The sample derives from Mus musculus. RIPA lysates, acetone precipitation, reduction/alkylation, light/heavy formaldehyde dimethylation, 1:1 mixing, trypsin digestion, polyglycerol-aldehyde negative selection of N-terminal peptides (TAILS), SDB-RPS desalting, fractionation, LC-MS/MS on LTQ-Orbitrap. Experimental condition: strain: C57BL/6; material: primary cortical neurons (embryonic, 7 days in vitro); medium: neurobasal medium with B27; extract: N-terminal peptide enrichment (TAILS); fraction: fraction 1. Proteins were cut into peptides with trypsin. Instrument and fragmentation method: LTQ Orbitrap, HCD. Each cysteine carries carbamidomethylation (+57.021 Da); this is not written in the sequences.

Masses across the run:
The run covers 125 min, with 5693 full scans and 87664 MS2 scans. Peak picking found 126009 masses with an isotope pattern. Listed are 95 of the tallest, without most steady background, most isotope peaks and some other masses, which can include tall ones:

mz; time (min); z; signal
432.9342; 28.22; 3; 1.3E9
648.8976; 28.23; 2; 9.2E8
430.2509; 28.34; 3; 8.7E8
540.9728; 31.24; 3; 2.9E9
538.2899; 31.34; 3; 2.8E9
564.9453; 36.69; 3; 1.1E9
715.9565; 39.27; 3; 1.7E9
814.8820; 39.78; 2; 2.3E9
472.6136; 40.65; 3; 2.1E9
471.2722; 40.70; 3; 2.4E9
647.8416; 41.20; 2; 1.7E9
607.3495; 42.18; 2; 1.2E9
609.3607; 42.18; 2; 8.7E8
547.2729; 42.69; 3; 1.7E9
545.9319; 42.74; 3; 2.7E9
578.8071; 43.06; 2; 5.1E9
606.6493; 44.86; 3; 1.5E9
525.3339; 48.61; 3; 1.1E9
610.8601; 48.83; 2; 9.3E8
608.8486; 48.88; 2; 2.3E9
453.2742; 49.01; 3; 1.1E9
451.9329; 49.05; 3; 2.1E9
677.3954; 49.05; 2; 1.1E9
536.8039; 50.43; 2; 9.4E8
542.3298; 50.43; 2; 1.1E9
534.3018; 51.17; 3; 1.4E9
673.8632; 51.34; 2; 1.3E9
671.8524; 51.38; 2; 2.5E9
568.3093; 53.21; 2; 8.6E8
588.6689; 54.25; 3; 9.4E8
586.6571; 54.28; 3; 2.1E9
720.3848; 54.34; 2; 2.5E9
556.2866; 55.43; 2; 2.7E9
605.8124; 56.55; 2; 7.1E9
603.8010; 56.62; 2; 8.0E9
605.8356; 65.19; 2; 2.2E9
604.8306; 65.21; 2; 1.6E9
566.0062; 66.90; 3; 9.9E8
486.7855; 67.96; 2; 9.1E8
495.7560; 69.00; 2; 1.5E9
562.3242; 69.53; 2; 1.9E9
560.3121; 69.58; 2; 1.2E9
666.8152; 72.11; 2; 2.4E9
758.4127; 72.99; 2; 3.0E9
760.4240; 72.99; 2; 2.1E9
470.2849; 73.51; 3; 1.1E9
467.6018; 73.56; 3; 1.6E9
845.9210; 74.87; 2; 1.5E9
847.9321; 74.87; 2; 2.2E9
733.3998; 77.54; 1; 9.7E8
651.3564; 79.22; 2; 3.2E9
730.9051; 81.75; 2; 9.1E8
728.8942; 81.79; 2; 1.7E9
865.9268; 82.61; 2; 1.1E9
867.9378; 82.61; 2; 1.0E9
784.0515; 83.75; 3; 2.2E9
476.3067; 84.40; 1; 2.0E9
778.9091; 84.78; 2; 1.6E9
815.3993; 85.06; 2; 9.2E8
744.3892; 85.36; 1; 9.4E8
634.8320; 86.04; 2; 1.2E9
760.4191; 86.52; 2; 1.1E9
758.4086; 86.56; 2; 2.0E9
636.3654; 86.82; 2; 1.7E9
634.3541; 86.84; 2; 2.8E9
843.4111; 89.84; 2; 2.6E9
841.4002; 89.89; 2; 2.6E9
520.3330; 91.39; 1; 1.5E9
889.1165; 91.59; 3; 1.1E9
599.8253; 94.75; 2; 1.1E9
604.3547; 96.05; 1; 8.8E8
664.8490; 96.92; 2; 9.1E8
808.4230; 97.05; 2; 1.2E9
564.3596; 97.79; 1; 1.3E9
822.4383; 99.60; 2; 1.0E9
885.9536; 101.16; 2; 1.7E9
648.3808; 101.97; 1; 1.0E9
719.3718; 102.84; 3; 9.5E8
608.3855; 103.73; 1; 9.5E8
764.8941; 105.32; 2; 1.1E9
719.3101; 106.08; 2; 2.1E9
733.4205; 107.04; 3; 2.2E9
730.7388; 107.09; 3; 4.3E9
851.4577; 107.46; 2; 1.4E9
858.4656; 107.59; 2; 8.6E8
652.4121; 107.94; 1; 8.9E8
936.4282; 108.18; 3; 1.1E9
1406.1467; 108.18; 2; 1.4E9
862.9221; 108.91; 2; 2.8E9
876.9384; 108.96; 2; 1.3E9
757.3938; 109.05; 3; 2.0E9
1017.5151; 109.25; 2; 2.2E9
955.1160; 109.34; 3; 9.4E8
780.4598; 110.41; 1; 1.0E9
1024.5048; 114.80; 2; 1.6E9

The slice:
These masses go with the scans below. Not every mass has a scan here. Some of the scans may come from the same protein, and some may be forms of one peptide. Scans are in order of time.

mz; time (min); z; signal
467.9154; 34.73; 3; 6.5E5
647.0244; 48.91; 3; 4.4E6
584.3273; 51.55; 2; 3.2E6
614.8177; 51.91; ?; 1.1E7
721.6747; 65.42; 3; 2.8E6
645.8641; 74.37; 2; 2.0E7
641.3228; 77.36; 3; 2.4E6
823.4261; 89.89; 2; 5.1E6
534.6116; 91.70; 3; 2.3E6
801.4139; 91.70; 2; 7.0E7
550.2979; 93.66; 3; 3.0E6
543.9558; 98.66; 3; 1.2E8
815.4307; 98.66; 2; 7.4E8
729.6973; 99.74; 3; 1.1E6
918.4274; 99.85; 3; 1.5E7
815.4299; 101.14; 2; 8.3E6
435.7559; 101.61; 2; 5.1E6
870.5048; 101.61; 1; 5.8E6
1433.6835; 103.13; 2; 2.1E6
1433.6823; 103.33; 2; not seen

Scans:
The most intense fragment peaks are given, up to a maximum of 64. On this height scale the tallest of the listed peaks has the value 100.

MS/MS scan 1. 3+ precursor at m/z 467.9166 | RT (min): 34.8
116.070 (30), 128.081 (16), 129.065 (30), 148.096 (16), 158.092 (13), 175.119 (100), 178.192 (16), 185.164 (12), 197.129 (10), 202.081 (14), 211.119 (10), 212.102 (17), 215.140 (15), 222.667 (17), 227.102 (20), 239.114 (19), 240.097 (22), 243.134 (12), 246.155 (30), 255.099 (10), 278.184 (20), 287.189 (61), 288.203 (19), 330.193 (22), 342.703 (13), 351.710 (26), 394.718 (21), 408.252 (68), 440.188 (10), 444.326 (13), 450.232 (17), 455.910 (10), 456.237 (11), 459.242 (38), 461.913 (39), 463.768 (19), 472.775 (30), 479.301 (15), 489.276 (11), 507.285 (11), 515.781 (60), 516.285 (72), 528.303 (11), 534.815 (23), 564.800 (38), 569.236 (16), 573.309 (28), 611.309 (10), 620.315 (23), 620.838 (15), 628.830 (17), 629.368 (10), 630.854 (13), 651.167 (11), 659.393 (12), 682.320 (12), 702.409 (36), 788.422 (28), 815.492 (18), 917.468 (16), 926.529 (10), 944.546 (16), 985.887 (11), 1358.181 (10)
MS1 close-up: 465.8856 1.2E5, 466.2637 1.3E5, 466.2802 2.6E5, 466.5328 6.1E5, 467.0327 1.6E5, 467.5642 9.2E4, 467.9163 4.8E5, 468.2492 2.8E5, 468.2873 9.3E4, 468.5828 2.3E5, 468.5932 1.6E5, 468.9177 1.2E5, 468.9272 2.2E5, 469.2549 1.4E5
Annotated peaks: {"175.12": "y1", "288.20": "y2", "444.33": "y3", "222.67": "y3(2+)", "287.19": "y4(2+)", "702.41": "y5", "351.71": "y5(2+)", "815.49": "y6", "408.25": "y6(2+)", "944.55": "y7", "472.78": "y7(2+)", "516.29": "y8(2+)", "573.31": "y9(2+)", "158.09": "y1-NH3", "278.18": "y4-H2O(2+)", "342.70": "y5-H2O(2+)", "926.53": "y7-H2O", "463.77": "y7-H2O(2+)", "507.29": "y8-H2O(2+)", "564.80": "y9-NH3(2+)", "628.83": "y10-NH3(2+)", "239.11": "b2-H2O", "240.10": "b2-NH3", "440.19": "b4-H2O", "569.24": "b5-H2O", "682.32": "b6-H2O", "461.91": "precursor-H2O(3+)", "202.08": "NS internal", "215.14": "EL-CO internal", "243.13": "EL internal", "528.30": "LEEK[+28.0313] internal"}
Possible sequences:
- QQNSELEEK[+28.0313]LR	fairly high, 90%
Source protein: Golgin subfamily A member 2 (Golga2, Q921M4)

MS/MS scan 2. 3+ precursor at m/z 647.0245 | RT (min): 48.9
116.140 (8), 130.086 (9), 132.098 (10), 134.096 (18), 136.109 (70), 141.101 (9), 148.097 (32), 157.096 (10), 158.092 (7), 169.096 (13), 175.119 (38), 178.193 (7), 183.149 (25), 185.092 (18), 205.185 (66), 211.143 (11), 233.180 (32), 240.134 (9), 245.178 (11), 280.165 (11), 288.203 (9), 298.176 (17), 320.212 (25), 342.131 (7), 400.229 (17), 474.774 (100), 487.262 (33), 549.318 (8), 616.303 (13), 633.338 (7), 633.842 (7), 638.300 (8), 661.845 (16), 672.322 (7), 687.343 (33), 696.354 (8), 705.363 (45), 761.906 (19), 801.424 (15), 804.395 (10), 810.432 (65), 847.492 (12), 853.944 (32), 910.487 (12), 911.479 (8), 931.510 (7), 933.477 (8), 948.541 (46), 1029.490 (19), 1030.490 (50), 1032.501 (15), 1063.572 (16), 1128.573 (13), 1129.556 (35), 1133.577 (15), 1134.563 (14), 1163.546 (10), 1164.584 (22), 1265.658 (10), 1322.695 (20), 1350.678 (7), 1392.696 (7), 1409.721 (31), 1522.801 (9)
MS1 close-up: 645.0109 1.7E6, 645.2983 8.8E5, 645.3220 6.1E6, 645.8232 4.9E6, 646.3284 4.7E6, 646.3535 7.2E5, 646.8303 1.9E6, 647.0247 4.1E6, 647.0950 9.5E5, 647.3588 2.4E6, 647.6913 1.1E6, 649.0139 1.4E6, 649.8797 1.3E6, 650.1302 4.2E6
Annotated peaks: {"175.12": "y1", "400.23": "y4", "487.26": "y5", "616.30": "y6", "687.34": "y7", "847.49": "y8", "948.54": "y9", "474.77": "y9(2+)", "1063.57": "y10", "1265.66": "y12", "633.34": "y12(2+)", "1322.70": "y13", "661.85": "y13(2+)", "1409.72": "y14", "705.36": "y14(2+)", "1522.80": "y15", "761.91": "y15(2+)", "810.43": "y16(2+)", "853.94": "y17(2+)", "910.49": "y18(2+)", "233.18": "b2", "320.21": "b3", "158.09": "y1-NH3", "931.51": "y9-NH3", "1392.70": "y14-NH3", "696.35": "y14-H2O(2+)", "801.42": "y16-H2O(2+)", "205.19": "a2", "141.10": "PA-CO internal", "157.10": "SP-CO internal", "169.10": "PA internal", "183.15": "PL-CO internal", "185.09": "SP internal", "211.14": "PL internal", "280.17": "LSP-H2O internal", "298.18": "LSP internal", "633.84": "y12(2+) 13C"}
Possible sequences:
- [+32.0564]-SLSPLSGTTDTK[+32.0564]AESPAGR	fairly high, 90%
Source protein: Apoptotic chromatin condensation inducer in the nucleus (Acin1, Q9JIX8)

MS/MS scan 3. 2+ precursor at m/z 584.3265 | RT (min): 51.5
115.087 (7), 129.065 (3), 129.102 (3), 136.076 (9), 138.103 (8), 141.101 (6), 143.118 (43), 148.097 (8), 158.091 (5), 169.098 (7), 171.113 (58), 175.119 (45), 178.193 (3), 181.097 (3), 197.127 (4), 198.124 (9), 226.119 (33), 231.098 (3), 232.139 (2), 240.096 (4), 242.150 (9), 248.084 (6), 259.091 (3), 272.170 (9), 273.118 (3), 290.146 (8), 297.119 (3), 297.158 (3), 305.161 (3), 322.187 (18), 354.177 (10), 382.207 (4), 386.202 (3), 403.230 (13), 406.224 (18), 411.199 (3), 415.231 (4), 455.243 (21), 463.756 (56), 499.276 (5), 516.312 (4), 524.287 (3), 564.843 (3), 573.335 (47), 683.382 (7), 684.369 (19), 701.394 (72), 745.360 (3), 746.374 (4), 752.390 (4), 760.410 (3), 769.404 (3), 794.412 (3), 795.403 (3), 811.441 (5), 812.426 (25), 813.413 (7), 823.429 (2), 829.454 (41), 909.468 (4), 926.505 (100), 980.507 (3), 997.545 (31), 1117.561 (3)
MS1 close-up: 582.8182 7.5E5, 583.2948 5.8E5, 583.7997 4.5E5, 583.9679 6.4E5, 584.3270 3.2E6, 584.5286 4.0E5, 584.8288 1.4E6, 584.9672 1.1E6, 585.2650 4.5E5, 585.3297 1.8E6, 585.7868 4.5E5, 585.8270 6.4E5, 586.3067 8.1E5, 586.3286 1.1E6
Annotated peaks: {"175.12": "y1", "290.15": "y2", "403.23": "y3", "516.31": "y4", "573.34": "y5", "701.39": "y6", "829.45": "y7", "415.23": "y7(2+)", "926.51": "y8", "463.76": "y8(2+)", "997.55": "y9", "499.28": "y9(2+)", "171.11": "b2", "242.15": "b3", "158.09": "y1-NH3", "273.12": "y2-NH3", "386.20": "y3-NH3", "683.38": "y6-H2O", "684.37": "y6-NH3", "811.44": "y7-H2O", "812.43": "y7-NH3", "406.22": "y7-H2O(2+)", "455.24": "y8-NH3(2+)", "980.51": "y9-NH3", "143.12": "a2", "141.10": "AP-CO internal", "169.10": "AP internal", "198.12": "PQ-CO internal", "226.12": "PQ internal", "297.16": "APQ internal", "354.18": "PQQ internal", "411.20": "PQQG internal"}
Possible sequences:
- AVAPQQGLLDR	high, 99%
Source protein: Zinc finger MYM-type protein 4 (Zmym4, A2A791)

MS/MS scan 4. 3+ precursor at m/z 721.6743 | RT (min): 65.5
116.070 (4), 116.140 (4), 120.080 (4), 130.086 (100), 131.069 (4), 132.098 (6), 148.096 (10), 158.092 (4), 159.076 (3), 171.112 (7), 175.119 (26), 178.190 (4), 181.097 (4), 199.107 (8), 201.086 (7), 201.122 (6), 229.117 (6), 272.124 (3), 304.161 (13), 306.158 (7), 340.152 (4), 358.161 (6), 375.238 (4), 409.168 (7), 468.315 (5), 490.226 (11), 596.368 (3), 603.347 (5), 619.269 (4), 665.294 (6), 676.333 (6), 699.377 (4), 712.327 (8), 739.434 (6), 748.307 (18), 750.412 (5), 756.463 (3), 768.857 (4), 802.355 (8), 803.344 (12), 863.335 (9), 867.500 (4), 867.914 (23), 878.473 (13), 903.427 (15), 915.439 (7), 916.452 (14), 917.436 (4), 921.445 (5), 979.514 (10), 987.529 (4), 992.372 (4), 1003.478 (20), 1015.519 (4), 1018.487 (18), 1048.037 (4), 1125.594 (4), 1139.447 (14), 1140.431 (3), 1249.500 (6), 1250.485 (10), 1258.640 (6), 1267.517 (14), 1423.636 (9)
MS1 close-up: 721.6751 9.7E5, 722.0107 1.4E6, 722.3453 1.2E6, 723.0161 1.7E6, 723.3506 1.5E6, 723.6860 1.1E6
Annotated peaks: {"175.12": "y1", "304.16": "y2", "490.23": "y4", "619.27": "y5", "748.31": "y6", "863.34": "y7", "992.37": "y8", "1139.45": "y9", "1267.52": "y10", "1423.64": "y11", "712.33": "y11(2+)", "768.86": "y12(2+)", "867.91": "y14(2+)", "903.43": "y15(2+)", "1003.48": "y17(2+)", "229.12": "b2", "358.16": "b3", "158.09": "y1-NH3", "1249.50": "y10-H2O", "1250.49": "y10-NH3", "340.15": "b3-H2O", "130.09": "a1", "201.12": "a2", "171.11": "PT-CO internal", "181.10": "PT-H2O internal", "199.11": "PT internal", "201.09": "AE internal", "272.12": "AEA internal", "468.32": "PTLK[+28.0313] internal", "120.08": "Imm-F"}
Possible sequences:
- [+28.0313]-EAEAPTLK[+28.0313]QFEDEEGEER	fairly high, 90%
Source protein: Apoptotic chromatin condensation inducer in the nucleus (Acin1, Q9JIX8)

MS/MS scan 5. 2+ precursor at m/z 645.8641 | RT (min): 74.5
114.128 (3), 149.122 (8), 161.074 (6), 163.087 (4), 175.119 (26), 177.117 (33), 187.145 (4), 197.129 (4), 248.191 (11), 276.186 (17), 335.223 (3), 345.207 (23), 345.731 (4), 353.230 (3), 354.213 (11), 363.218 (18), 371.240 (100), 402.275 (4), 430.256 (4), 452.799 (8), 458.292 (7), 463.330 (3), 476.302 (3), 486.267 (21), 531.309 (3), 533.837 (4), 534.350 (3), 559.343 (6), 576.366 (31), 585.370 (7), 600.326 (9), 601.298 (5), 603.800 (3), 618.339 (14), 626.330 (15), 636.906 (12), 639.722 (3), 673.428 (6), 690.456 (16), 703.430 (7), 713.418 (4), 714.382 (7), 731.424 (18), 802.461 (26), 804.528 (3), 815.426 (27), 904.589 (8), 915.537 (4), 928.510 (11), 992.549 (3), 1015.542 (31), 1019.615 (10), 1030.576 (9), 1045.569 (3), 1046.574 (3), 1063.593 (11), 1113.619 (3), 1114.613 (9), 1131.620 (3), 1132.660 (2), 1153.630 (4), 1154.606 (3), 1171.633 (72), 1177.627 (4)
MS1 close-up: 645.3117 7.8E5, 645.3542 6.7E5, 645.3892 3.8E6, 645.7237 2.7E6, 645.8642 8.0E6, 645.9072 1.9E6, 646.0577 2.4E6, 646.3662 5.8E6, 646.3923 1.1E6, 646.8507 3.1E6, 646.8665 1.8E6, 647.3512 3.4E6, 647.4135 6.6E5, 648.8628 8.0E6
Annotated peaks: {"175.12": "y1", "371.24": "y3", "486.27": "y4", "601.30": "y5", "714.38": "y6", "815.43": "y7", "928.51": "y8", "1015.54": "y9", "1114.61": "y10", "1171.63": "y11", "177.12": "b2", "276.19": "b3", "363.22": "b4", "476.30": "b5", "353.23": "y3-H2O", "354.21": "y3-NH3", "1153.63": "y11-H2O", "1154.61": "y11-NH3", "345.21": "b4-H2O", "458.29": "b5-H2O", "559.34": "b6-H2O", "149.12": "a2", "248.19": "a3", "335.22": "a4", "197.13": "PV internal"}
Possible sequences:
- [+32.0564]-SGVSITIDDPVR	fairly high, 90%
Source protein: Apoptotic chromatin condensation inducer in the nucleus (Acin1, Q9JIX8)

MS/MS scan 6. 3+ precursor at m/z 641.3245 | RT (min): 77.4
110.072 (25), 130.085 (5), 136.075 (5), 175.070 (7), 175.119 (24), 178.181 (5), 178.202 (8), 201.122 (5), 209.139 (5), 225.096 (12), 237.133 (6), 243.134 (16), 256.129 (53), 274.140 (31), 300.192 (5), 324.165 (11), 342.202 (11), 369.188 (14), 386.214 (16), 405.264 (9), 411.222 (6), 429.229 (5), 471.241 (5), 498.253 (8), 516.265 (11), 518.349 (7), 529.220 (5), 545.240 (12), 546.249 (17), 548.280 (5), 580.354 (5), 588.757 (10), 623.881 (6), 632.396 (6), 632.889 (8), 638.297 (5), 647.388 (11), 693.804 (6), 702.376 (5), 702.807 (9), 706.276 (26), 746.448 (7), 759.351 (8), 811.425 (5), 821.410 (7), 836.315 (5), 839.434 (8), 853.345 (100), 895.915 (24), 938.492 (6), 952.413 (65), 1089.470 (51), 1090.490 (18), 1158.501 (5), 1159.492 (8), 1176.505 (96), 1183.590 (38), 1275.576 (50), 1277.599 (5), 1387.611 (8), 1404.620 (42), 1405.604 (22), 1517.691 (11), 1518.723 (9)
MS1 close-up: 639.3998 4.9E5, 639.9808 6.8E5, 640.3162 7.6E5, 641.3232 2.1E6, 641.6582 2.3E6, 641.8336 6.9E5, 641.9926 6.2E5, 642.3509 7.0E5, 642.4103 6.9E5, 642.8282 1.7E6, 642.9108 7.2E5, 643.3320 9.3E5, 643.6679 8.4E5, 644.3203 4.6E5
Annotated peaks: {"175.12": "y1", "386.21": "y3", "546.25": "y4", "706.28": "y5", "853.35": "y6", "952.41": "y7", "1089.47": "y8", "545.24": "y8(2+)", "1176.51": "y9", "588.76": "y9(2+)", "1275.58": "y10", "638.30": "y10(2+)", "1404.62": "y11", "702.81": "y11(2+)", "1517.69": "y12", "759.35": "y12(2+)", "895.92": "y15(2+)", "405.26": "b4", "518.35": "b5", "647.39": "b6", "746.45": "b7", "369.19": "y3-NH3", "529.22": "y4-NH3", "836.32": "y6-NH3", "1158.50": "y9-H2O", "1159.49": "y9-NH3", "1387.61": "y11-NH3", "693.80": "y11-H2O(2+)", "1518.72": "b13-H2O", "175.07": "SS internal", "209.14": "HV-CO internal", "225.10": "SH internal", "237.13": "HV internal", "243.13": "LE internal", "256.13": "SSV-H2O internal", "274.14": "SSV internal", "300.19": "SVL internal", "324.17": "VSH internal", "342.20": "VLE internal", "110.07": "Imm-H"}
Possible sequences:
- [+32.0564]-VSSVLEVSHVFCCPNR	fairly high, 90%
Source protein: Elongator complex protein 2 (Elp2, Q91WG4)

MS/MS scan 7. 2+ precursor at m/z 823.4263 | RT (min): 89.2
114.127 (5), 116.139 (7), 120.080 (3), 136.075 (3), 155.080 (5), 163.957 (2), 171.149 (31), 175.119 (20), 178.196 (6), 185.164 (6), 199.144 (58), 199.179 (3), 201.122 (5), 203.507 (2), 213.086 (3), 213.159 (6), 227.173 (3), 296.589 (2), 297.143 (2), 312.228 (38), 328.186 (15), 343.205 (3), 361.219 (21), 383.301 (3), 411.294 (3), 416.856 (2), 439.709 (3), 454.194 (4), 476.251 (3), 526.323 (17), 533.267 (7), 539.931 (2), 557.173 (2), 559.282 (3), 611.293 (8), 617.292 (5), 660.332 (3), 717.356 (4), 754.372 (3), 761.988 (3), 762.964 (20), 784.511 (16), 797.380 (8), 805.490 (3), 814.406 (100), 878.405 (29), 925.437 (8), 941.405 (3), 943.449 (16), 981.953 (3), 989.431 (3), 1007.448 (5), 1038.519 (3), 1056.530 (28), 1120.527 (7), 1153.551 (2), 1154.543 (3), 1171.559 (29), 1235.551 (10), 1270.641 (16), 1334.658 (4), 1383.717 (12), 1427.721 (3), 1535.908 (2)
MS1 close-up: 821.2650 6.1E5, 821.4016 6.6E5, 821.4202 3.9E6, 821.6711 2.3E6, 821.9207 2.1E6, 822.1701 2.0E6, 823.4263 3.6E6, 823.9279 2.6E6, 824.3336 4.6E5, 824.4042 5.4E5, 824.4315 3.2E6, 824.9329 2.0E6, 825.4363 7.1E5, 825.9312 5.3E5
Annotated peaks: {"175.12": "y1", "361.22": "y3", "476.25": "y4", "878.41": "y8", "439.71": "y8(2+)", "1007.45": "y9", "1120.53": "y10", "1235.55": "y11", "199.14": "b2", "312.23": "b3", "411.29": "b4", "526.32": "b5", "343.21": "y3-H2O", "559.28": "y5-CH4SO", "660.33": "y6-CH4SO", "717.36": "y7-CH4SO", "814.41": "y8-CH4SO", "943.45": "y9-CH4SO", "989.43": "y9-H2O", "1056.53": "y10-CH4SO", "1171.56": "y11-CH4SO", "1383.72": "y13-CH4SO", "171.15": "a2", "383.30": "a4", "155.08": "PG internal", "185.16": "VL-CO internal", "213.16": "VL internal", "328.19": "LVD internal"}
Possible sequences:
- [+28.0313]-AVLVDLEPGTM[+15.9949]DSVR	fairly high, 90%
Source protein: Tubulin beta-4B chain (Tubb4b, P68372) (or a close relative)

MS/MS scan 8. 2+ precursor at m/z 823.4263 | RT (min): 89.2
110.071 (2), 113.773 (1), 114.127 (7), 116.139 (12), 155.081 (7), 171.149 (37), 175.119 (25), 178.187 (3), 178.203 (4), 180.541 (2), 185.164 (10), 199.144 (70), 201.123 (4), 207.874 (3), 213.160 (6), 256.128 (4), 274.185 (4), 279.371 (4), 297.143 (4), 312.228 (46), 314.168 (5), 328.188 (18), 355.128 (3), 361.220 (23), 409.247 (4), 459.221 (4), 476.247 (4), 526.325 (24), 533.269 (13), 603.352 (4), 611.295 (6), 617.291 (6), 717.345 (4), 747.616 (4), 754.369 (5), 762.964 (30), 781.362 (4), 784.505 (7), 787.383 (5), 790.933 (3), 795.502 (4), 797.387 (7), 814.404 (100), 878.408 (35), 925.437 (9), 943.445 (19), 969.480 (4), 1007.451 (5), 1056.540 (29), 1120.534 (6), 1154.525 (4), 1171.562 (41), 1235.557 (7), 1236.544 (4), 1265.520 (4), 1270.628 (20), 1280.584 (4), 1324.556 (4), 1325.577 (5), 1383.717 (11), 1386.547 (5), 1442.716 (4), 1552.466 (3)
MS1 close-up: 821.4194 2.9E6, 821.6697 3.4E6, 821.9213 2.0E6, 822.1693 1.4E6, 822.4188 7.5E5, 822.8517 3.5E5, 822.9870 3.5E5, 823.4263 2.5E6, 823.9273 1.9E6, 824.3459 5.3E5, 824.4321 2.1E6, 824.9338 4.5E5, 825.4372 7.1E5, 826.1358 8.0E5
Same precursor as scan 7 and at about the same time. Recurring here: that scan's b5, y1, y3, y4, y8, y9, y10 and y11.
Annotated peaks: {"175.12": "y1", "274.19": "y2", "361.22": "y3", "476.25": "y4", "781.36": "y7", "878.41": "y8", "1007.45": "y9", "1120.53": "y10", "1235.56": "y11", "199.14": "b2", "312.23": "b3", "526.33": "b5", "459.22": "y4-NH3", "814.40": "y8-CH4SO", "943.45": "y9-CH4SO", "1056.54": "y10-CH4SO", "1171.56": "y11-CH4SO", "1270.63": "y12-CH4SO", "1383.72": "y13-CH4SO", "171.15": "a2", "256.13": "PGT internal", "328.19": "LVD internal"}
Possible sequences:
- [+28.0313]-AVLVDLEPGTM[+15.9949]DSVR	fairly high, 90%
Source protein: Tubulin beta-4B chain (Tubb4b, P68372) (or a close relative)

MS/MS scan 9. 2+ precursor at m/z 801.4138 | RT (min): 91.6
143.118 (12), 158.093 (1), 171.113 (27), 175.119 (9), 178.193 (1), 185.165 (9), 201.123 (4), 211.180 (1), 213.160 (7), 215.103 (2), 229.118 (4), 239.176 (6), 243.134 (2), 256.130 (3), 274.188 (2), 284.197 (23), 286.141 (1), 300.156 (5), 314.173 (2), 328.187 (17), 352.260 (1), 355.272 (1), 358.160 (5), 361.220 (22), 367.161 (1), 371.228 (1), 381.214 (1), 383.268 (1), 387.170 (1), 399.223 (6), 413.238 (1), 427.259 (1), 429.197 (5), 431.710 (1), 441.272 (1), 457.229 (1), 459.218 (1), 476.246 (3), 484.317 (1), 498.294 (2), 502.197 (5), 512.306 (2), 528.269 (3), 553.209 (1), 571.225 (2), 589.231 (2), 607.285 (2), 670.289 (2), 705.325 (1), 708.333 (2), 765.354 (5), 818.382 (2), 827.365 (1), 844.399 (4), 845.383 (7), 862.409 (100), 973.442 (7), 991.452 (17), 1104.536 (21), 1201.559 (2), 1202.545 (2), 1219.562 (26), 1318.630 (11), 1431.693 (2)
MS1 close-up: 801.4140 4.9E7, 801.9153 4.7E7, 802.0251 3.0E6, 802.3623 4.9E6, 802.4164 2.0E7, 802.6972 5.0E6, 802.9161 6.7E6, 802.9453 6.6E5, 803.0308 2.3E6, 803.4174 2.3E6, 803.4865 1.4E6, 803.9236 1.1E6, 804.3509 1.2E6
Relative to scan 7, this peptide measures about 44.02 Da lighter. Shared peaks include that scan's y1, y3 and y4.
Annotated peaks: {"175.12": "y1", "274.19": "y2", "361.22": "y3", "476.25": "y4", "607.29": "y5", "708.33": "y6", "765.35": "y7", "862.41": "y8", "431.71": "y8(2+)", "991.45": "y9", "1104.54": "y10", "1219.56": "y11", "1318.63": "y12", "171.11": "b2", "284.20": "b3", "383.27": "b4", "498.29": "b5", "158.09": "y1-NH3", "459.22": "y4-NH3", "844.40": "y8-H2O", "845.38": "y8-NH3", "973.44": "y9-H2O", "1201.56": "y11-H2O", "1202.55": "y11-NH3", "143.12": "a2", "355.27": "a4", "185.17": "VL-CO internal", "201.12": "DL-CO internal", "213.16": "VL internal", "215.10": "VD internal", "229.12": "DL internal", "243.13": "LE internal", "256.13": "PGT internal", "328.19": "LVD internal", "358.16": "DLE internal", "387.17": "PGTM internal", "441.27": "LVDL internal", "457.23": "VDLE internal", "502.20": "PGTMD internal", "589.23": "PGTMDS internal"}
Possible sequences:
- AVLVDLEPGTMDSVR	high, 99%
Source protein: Tubulin beta-4B chain (Tubb4b, P68372) (or a close relative)

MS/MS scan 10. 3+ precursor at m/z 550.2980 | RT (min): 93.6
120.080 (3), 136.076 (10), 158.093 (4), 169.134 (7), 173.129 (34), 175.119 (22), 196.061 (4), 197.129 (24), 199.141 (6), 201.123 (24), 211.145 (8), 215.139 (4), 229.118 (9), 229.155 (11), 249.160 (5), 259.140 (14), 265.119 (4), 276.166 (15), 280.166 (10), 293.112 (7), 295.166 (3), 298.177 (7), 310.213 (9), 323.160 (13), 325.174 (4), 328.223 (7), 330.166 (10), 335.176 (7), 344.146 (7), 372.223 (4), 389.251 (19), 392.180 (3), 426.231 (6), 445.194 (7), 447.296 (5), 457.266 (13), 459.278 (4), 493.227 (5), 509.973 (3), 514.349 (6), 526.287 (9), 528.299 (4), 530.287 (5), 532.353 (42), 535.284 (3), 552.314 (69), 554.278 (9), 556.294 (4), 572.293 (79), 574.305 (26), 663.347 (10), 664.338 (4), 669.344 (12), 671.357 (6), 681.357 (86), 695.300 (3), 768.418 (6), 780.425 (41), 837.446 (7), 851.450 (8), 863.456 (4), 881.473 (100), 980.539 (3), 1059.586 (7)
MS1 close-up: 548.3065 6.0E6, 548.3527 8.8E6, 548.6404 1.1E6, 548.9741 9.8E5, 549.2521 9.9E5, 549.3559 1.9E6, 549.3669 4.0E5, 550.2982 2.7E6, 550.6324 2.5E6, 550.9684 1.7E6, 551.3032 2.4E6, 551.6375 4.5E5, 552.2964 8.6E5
Annotated peaks: -
Possible sequences: none found

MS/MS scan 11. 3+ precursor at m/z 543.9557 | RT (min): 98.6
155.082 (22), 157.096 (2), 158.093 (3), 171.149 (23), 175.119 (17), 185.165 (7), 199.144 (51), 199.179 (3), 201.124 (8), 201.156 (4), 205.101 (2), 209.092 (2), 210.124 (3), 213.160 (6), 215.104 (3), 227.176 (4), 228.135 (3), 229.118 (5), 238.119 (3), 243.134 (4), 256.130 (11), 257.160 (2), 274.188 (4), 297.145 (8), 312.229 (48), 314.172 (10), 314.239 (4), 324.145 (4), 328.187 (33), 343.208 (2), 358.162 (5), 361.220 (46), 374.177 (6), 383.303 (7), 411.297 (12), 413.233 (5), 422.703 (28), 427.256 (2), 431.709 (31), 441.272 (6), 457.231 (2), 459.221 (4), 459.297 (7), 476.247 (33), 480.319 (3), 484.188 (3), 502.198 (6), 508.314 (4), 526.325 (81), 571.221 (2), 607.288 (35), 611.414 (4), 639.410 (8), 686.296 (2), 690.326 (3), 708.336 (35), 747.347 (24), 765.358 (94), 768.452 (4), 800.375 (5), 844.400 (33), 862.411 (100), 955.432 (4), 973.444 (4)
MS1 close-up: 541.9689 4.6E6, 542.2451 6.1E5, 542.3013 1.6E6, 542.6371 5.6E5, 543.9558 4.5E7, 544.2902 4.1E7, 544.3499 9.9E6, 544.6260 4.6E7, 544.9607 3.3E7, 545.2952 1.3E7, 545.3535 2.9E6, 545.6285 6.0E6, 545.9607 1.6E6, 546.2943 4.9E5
Relative to scan 7, the neutral mass is about 15.99 Da lighter. The peaks in common include that scan's b2, b3, b4, b5, y1, y3 and y4. Moved by the same mass, divided by the ion's charge: that scan's y8 to 862.41, y8(2+) to 431.71.
Annotated peaks: {"175.12": "y1", "274.19": "y2", "361.22": "y3", "476.25": "y4", "607.29": "y5", "708.34": "y6", "765.36": "y7", "862.41": "y8", "431.71": "y8(2+)", "199.14": "b2", "312.23": "b3", "411.30": "b4", "526.33": "b5", "639.41": "b6", "768.45": "b7", "158.09": "y1-NH3", "257.16": "y2-NH3", "343.21": "y3-H2O", "459.22": "y4-NH3", "690.33": "y6-H2O", "747.35": "y7-H2O", "374.18": "y7-H2O(2+)", "844.40": "y8-H2O", "422.70": "y8-H2O(2+)", "973.44": "y9-H2O", "508.31": "b5-H2O", "171.15": "a2", "383.30": "a4", "611.41": "a6", "155.08": "PG internal", "185.17": "VL-CO internal", "201.12": "DL-CO internal", "213.16": "VL internal", "215.10": "VD internal", "229.12": "DL internal", "238.12": "PGT-H2O internal", "243.13": "LE internal", "256.13": "PGT internal", "328.19": "LVD internal", "358.16": "DLE internal", "427.26": "VLVD internal", "441.27": "LVDL internal", "457.23": "VDLE internal", "502.20": "PGTMD internal"}
Possible sequences:
- [+28.0313]-AVLVDLEPGTMDSVR	fairly high, 90%
Source protein: Tubulin beta-4B chain (Tubb4b, P68372) (or a close relative)

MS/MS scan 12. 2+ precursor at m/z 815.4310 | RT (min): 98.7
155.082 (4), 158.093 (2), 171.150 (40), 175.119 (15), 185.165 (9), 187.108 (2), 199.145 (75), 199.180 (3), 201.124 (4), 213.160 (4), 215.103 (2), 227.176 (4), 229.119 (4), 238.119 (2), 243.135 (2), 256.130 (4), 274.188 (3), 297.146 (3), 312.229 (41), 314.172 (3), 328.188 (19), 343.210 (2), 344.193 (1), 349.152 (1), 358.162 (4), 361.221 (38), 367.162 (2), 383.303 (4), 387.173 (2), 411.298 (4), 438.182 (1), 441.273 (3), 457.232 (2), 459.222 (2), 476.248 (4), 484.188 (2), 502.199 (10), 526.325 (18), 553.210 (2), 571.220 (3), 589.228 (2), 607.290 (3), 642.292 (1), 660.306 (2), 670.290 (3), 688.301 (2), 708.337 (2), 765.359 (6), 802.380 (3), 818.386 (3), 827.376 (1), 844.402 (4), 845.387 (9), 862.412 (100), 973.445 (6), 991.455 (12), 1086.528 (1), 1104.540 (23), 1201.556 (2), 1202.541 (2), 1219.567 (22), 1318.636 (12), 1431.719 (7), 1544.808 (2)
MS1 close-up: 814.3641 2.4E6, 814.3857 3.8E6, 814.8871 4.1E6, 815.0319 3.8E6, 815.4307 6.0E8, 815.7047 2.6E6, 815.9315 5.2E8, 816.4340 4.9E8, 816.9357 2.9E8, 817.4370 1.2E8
The same neutral mass as scan 11, in a different charge state and at about the same time. Recurring here: that scan's y1, y2, y3, y4, y5, y6, y7 and y8.
Annotated peaks: {"175.12": "y1", "274.19": "y2", "361.22": "y3", "476.25": "y4", "607.29": "y5", "708.34": "y6", "765.36": "y7", "862.41": "y8", "991.46": "y9", "1104.54": "y10", "1219.57": "y11", "1318.64": "y12", "1431.72": "y13", "199.15": "b2", "312.23": "b3", "411.30": "b4", "526.33": "b5", "158.09": "y1-NH3", "343.21": "y3-H2O", "344.19": "y3-NH3", "459.22": "y4-NH3", "844.40": "y8-H2O", "845.39": "y8-NH3", "973.45": "y9-H2O", "1086.53": "y10-H2O", "1201.56": "y11-H2O", "1202.54": "y11-NH3", "171.15": "a2", "383.30": "a4", "155.08": "PG internal", "185.17": "VL-CO internal", "187.11": "SV internal", "201.12": "DL-CO internal", "213.16": "VL internal", "215.10": "VD internal", "229.12": "DL internal", "238.12": "PGT-H2O internal", "243.14": "LE internal", "256.13": "PGT internal", "328.19": "LVD internal", "358.16": "DLE internal", "387.17": "PGTM internal", "441.27": "LVDL internal", "457.23": "VDLE internal", "502.20": "PGTMD internal", "589.23": "PGTMDS internal"}
Possible sequences:
- [+28.0313]-AVLVDLEPGTMDSVR	fairly high, 90%
Source protein: Tubulin beta-4B chain (Tubb4b, P68372) (or a close relative)

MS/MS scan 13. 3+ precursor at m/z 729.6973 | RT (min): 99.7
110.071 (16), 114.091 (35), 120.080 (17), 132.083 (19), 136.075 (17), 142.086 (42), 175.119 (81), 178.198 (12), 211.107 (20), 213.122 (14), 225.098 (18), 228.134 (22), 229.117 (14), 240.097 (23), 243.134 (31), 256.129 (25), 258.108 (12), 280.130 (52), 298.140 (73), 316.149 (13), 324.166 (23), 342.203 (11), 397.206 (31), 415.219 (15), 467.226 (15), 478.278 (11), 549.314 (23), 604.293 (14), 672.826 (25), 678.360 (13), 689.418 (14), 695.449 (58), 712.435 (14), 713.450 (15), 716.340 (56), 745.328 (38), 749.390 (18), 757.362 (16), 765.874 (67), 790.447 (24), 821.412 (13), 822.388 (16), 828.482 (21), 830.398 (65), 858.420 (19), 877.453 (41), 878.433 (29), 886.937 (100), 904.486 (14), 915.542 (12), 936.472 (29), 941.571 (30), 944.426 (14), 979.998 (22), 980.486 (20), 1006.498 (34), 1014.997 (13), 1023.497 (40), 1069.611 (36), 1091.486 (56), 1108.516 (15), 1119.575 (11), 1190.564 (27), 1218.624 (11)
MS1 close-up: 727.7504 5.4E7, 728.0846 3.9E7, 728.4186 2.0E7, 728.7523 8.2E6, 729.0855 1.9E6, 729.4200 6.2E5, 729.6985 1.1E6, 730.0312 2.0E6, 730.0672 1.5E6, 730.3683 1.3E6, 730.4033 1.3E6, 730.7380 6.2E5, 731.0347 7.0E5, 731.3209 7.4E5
Annotated peaks: {"175.12": "y1", "1108.52": "y8", "604.29": "y9(2+)", "672.83": "y10(2+)", "716.34": "y11(2+)", "765.87": "y12(2+)", "830.40": "y13(2+)", "886.94": "y14(2+)", "936.47": "y15(2+)", "980.00": "y16(2+)", "1023.50": "y17(2+)", "142.09": "b1", "229.12": "b2", "316.15": "b3", "415.22": "b4", "822.39": "b14(2+)", "944.43": "y7-NH3", "1091.49": "y8-NH3", "1190.56": "y9-NH3", "757.36": "y12-NH3(2+)", "878.43": "y14-NH3(2+)", "1015.00": "y17-NH3(2+)", "211.11": "b2-H2O", "298.14": "b3-H2O", "397.21": "b4-H2O", "114.09": "a1", "225.10": "SH internal", "243.13": "LE internal", "324.17": "VSH internal", "342.20": "VLE internal", "110.07": "Imm-H", "120.08": "Imm-F"}
Possible sequences:
- [+42.0106]-VSSVLEVSHVFCCPNRVR	high, 99%
Source protein: Elongator complex protein 2 (Elp2, Q91WG4)

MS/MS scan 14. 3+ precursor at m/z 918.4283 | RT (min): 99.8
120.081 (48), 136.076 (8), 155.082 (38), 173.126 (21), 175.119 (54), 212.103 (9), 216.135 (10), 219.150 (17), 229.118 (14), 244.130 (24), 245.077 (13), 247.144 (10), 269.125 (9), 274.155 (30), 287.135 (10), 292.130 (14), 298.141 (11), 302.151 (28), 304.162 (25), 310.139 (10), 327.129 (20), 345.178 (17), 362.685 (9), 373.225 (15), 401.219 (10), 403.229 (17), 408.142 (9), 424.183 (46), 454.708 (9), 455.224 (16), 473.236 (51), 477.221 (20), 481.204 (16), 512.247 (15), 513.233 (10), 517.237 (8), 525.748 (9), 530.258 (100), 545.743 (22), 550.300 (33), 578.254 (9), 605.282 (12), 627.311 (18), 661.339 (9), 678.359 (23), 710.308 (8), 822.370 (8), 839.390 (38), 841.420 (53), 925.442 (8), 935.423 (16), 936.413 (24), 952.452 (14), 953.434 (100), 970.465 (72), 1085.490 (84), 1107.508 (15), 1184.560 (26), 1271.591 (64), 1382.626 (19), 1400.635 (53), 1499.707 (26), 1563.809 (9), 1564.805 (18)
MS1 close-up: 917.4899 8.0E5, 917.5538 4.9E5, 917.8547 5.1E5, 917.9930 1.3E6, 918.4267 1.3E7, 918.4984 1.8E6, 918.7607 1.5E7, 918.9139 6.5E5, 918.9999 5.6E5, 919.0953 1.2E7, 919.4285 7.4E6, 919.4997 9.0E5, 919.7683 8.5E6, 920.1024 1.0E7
Annotated peaks: {"175.12": "y1", "304.16": "y2", "403.23": "y3", "550.30": "y4", "678.36": "y5", "841.42": "y6", "970.47": "y7", "1085.49": "y8", "1184.56": "y9", "1271.59": "y10", "1400.64": "y11", "1499.71": "y12", "244.13": "b2", "345.18": "b3", "473.24": "b4", "530.26": "b5", "627.31": "b6", "839.39": "b8", "953.43": "b9", "1107.51": "b11", "287.14": "y2-NH3", "952.45": "y7-H2O", "477.22": "y7-NH3(2+)", "1382.63": "y11-H2O", "455.22": "b4-H2O", "512.25": "b5-H2O", "513.23": "b5-NH3", "822.37": "b8-NH3", "935.42": "b9-H2O", "936.41": "b9-NH3", "216.14": "a2", "925.44": "a9", "155.08": "GP internal", "212.10": "NP internal", "219.15": "FV-CO internal", "229.12": "VE internal", "245.08": "DE internal", "247.14": "FV internal", "269.13": "NPG internal", "292.13": "YQ internal", "302.15": "PGF internal", "310.14": "PPD internal", "327.13": "PDN internal", "401.22": "PGFV internal", "408.14": "DEY internal", "424.18": "PPDN internal", "481.20": "PDNPG internal", "578.25": "PPDNPG internal", "120.08": "Imm-F", "136.08": "Imm-Y"}
Possible sequences:
- [+28.0313]-SQTQGPPDNPGFVESVDEYQFVER	fairly high, 90%
Source protein: Large ribosomal subunit protein mL49 (Mrpl49, Q9CQ40)

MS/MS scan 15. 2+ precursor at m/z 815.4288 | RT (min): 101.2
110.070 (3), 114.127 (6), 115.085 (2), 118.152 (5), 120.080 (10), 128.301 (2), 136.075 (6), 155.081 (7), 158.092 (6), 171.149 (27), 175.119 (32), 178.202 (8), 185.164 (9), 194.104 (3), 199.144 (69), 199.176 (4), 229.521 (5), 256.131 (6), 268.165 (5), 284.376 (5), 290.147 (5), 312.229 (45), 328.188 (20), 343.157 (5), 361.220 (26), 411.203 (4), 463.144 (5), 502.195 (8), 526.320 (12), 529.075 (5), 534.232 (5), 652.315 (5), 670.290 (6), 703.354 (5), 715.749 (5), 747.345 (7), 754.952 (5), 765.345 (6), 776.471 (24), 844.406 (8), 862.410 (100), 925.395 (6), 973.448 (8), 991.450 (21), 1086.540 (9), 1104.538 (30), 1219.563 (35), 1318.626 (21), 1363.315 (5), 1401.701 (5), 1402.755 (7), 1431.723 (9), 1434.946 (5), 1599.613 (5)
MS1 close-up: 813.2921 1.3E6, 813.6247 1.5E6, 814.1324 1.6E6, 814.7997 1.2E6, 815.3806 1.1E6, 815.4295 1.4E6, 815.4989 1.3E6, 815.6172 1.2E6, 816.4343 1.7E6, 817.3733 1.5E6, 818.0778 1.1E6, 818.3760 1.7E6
The same neutral mass as scan 11, at another charge, but 3 min later. Recurring here: that scan's b2, b3, b5, y1, y3 and y8.
Annotated peaks: {"175.12": "y1", "361.22": "y3", "862.41": "y8", "991.45": "y9", "1104.54": "y10", "1219.56": "y11", "1318.63": "y12", "1431.72": "y13", "199.14": "b2", "312.23": "b3", "526.32": "b5", "158.09": "y1-NH3", "747.35": "y7-H2O", "844.41": "y8-H2O", "973.45": "y9-H2O", "171.15": "a2", "155.08": "PG internal", "256.13": "PGT internal", "328.19": "LVD internal", "502.20": "PGTMD internal"}
Possible sequences:
- [+28.0313]-AVLVDLEPGTMDSVR	fairly high, 90%
Source protein: Tubulin beta-4B chain (Tubb4b, P68372) (or a close relative)

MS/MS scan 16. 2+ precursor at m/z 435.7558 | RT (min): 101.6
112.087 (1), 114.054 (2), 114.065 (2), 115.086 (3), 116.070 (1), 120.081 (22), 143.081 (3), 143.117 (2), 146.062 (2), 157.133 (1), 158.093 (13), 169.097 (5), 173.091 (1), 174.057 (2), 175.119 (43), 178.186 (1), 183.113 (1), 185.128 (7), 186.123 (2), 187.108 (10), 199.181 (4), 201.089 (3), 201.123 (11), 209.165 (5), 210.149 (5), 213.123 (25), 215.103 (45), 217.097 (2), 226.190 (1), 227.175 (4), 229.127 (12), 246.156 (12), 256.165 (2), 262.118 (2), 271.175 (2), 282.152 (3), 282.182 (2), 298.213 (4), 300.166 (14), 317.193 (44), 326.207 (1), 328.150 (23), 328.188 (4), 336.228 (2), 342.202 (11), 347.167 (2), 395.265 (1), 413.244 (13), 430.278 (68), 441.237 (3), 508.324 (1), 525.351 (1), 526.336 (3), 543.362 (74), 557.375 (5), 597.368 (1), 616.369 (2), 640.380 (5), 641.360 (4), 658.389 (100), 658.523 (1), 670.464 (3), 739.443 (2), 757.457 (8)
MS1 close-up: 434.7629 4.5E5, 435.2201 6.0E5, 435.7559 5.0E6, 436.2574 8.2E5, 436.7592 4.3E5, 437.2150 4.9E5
Annotated peaks: {"175.12": "y1", "246.16": "y2", "317.19": "y3", "430.28": "y4", "543.36": "y5", "658.39": "y6", "757.46": "y7", "114.05": "b1", "213.12": "b2", "328.15": "b3", "441.24": "b4", "158.09": "y1-NH3", "229.13": "y2-NH3", "300.17": "y3-NH3", "526.34": "y5-NH3", "640.38": "y6-H2O", "641.36": "y6-NH3", "739.44": "y7-H2O", "185.13": "a2", "115.09": "AA-CO internal", "143.08": "AA internal", "187.11": "VD-CO internal", "199.18": "LL-CO internal", "215.10": "VD internal", "227.18": "LL internal", "256.17": "LAA internal", "298.21": "LLA internal", "328.19": "VDL internal", "342.20": "DLL internal", "112.09": "Imm-R-NH3"}
Possible sequences:
- [+42.0106]-AVDLLAAR	high, 99%
Source protein: Zinc finger protein 354C (Znf354c, Q571J5)

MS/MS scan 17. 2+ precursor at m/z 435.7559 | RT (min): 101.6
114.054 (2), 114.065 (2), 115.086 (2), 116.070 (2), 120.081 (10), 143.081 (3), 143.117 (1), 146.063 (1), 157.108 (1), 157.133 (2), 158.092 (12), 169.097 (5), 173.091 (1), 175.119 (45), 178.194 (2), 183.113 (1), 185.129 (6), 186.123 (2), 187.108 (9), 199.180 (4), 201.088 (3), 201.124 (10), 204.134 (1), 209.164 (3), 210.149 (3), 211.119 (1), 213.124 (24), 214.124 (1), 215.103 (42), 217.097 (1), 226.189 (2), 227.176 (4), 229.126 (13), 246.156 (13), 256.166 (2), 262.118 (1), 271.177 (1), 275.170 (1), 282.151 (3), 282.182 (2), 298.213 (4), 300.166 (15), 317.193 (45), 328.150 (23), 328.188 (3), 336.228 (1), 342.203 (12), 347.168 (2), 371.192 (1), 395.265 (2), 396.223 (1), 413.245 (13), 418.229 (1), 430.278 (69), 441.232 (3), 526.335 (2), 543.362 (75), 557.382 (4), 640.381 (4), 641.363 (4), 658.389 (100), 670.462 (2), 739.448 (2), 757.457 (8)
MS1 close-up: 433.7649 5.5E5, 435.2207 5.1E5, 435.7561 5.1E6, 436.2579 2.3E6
Same precursor as scan 16 and at about the same time. The peaks in common include scan 16's b4, y1, y2, y3, y4, y5, y6 and y7.
Annotated peaks: {"175.12": "y1", "246.16": "y2", "317.19": "y3", "430.28": "y4", "543.36": "y5", "658.39": "y6", "757.46": "y7", "114.05": "b1", "213.12": "b2", "328.15": "b3", "441.23": "b4", "157.11": "y1-H2O", "158.09": "y1-NH3", "229.13": "y2-NH3", "300.17": "y3-NH3", "526.34": "y5-NH3", "640.38": "y6-H2O", "641.36": "y6-NH3", "739.45": "y7-H2O", "185.13": "a2", "115.09": "AA-CO internal", "143.08": "AA internal", "187.11": "VD-CO internal", "199.18": "LL-CO internal", "215.10": "VD internal", "227.18": "LL internal", "256.17": "LAA internal", "298.21": "LLA internal", "328.19": "VDL internal", "342.20": "DLL internal"}
Possible sequences:
- [+42.0106]-AVDLLAAR	high, 99%
Source protein: Zinc finger protein 354C (Znf354c, Q571J5)

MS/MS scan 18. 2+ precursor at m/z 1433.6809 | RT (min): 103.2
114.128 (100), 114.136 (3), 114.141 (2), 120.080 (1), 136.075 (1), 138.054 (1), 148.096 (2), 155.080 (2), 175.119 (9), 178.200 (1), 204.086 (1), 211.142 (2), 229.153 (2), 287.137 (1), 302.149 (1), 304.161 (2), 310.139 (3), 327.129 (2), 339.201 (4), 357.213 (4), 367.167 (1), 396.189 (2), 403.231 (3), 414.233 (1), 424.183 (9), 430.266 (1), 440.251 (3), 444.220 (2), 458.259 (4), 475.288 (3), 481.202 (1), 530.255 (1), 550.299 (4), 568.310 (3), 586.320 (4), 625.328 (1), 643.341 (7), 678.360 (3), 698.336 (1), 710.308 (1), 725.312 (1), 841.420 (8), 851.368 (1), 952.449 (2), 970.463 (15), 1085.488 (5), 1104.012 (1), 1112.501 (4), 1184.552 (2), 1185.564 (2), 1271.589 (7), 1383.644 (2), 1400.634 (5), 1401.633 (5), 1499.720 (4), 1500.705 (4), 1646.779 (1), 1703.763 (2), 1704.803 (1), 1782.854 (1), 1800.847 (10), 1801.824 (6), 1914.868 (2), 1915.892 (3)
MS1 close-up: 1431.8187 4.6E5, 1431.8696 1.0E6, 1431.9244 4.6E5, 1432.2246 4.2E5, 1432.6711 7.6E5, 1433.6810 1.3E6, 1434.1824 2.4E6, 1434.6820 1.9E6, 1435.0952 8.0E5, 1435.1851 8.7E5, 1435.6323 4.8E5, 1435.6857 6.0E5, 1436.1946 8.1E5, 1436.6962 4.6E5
Relative to scan 14, the neutral mass is about 113.08 Da heavier. The peaks in common include scan 14's y5, y6, y7, y8, y9, y10, y11 and y12. Shifted by that mass: scan 14's b2 to 357.21 (b3 here), b3 to 458.26 (b4 here), b4 to 586.32 (b5 here), b5 to 643.34 (b6 here).
Annotated peaks: {"175.12": "y1", "304.16": "y2", "403.23": "y3", "550.30": "y4", "678.36": "y5", "841.42": "y6", "970.46": "y7", "1085.49": "y8", "1184.55": "y9", "1271.59": "y10", "1400.63": "y11", "1499.72": "y12", "1646.78": "y13", "1703.76": "y14", "1800.85": "y15", "1914.87": "y16", "1112.50": "y19(2+)", "229.15": "b2", "357.21": "b3", "458.26": "b4", "586.32": "b5", "643.34": "b6", "287.14": "y2-NH3", "952.45": "y7-H2O", "1782.85": "y15-H2O", "1104.01": "y19-NH3(2+)", "211.14": "b2-H2O", "339.20": "b3-H2O", "440.25": "b4-H2O", "568.31": "b5-H2O", "625.33": "b6-H2O", "114.13": "a1", "430.27": "a4", "155.08": "GP internal", "302.15": "PGF internal", "310.14": "PPD internal", "327.13": "PDN internal", "424.18": "PPDN internal", "481.20": "PDNPG internal", "120.08": "Imm-F", "136.08": "Imm-Y", "1185.56": "y9 13C", "1401.63": "y11 13C"}
Possible sequences:
- [+28.0313]-LSQTQGPPDNPGFVESVDEYQFVER	fairly high, 90%
Source protein: Large ribosomal subunit protein mL49 (Mrpl49, Q9CQ40)

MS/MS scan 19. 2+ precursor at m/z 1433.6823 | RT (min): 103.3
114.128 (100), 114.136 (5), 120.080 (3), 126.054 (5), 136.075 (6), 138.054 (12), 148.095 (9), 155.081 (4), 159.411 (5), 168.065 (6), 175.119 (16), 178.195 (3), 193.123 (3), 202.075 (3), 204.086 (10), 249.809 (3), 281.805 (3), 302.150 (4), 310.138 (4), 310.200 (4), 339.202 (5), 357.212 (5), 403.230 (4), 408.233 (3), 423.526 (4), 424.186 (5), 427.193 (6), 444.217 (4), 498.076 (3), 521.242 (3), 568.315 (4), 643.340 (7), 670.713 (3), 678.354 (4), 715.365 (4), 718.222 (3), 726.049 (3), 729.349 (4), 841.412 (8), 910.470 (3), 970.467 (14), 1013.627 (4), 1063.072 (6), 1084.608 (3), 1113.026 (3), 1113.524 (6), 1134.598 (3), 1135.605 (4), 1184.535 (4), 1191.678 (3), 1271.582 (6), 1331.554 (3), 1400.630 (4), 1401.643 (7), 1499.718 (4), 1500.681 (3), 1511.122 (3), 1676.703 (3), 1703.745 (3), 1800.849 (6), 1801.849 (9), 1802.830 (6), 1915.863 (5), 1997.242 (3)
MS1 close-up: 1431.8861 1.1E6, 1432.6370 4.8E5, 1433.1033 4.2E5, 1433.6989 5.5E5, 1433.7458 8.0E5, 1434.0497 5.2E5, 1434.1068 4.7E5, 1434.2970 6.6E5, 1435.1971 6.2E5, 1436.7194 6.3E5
The same precursor as scan 18 and at about the same time. The peaks in common include that scan's y5, y6, y7, y9, y10, y11, y12 and y15.
Annotated peaks: {"175.12": "y1", "403.23": "y3", "678.35": "y5", "841.41": "y6", "970.47": "y7", "1184.54": "y9", "1271.58": "y10", "1400.63": "y11", "1499.72": "y12", "1800.85": "y15", "357.21": "b3", "643.34": "b6", "339.20": "b3-H2O", "568.32": "b5-H2O", "114.13": "a1", "155.08": "GP internal", "302.15": "PGF internal", "310.14": "PPD internal", "120.08": "Imm-F", "136.08": "Imm-Y", "1801.85": "y15 13C"}
Possible sequences:
- [+28.0313]-LSQTQGPPDNPGFVESVDEYQFVER	fairly high, 90%
Source protein: Large ribosomal subunit protein mL49 (Mrpl49, Q9CQ40)

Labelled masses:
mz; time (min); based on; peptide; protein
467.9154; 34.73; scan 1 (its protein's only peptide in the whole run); QQNSELEEK[+28.0313]LR; Golga2 (rests on one peptide)
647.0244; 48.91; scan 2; [+32.0564]-SLSPLSGTTDTK[+32.0564]AESPAGR; Acin1
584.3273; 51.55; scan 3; AVAPQQGLLDR; Zmym4
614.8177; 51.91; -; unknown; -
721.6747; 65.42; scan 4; [+28.0313]-EAEAPTLK[+28.0313]QFEDEEGEER; Acin1
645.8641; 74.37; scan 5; [+32.0564]-SGVSITIDDPVR; Acin1
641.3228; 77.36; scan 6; [+32.0564]-VSSVLEVSHVFCCPNR; Elp2
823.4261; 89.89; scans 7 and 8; [+28.0313]-AVLVDLEPGTM[+15.9949]DSVR; Tubb4b (or a close relative)
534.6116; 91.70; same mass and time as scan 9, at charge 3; AVLVDLEPGTMDSVR; Tubb4b (or a close relative)
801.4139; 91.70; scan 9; AVLVDLEPGTMDSVR; Tubb4b (or a close relative)
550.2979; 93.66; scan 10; unknown; -
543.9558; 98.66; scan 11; [+28.0313]-AVLVDLEPGTMDSVR; Tubb4b (or a close relative)
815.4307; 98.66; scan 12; [+28.0313]-AVLVDLEPGTMDSVR; Tubb4b (or a close relative)
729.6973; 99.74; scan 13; [+42.0106]-VSSVLEVSHVFCCPNRVR; Elp2
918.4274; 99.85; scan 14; [+28.0313]-SQTQGPPDNPGFVESVDEYQFVER; Mrpl49
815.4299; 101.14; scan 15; [+28.0313]-AVLVDLEPGTMDSVR; Tubb4b (or a close relative)
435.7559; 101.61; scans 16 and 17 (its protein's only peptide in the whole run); [+42.0106]-AVDLLAAR; Znf354c (rests on one peptide)
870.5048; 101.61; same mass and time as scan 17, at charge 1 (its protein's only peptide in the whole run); [+42.0106]-AVDLLAAR; Znf354c (rests on one peptide)
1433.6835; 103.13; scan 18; [+28.0313]-LSQTQGPPDNPGFVESVDEYQFVER; Mrpl49
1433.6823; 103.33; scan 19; [+28.0313]-LSQTQGPPDNPGFVESVDEYQFVER; Mrpl49

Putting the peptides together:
- Scans 2, 4 and 5: 3 peptides of Apoptotic chromatin condensation inducer in the nucleus (Acin1, Q9JIX8). These scans cover residues 297-314, 477-495 and 986-997 of its 1338 residues.
- Scans 6 and 13: 2 peptides of Elongator complex protein 2 (Elp2, Q91WG4). These scans cover residues 2-19 of its 831 residues.
- Scans 14, 18 and 19: 2 peptides of Large ribosomal subunit protein mL49 (Mrpl49, Q9CQ40). These scans cover residues 26-50 of its 166 residues.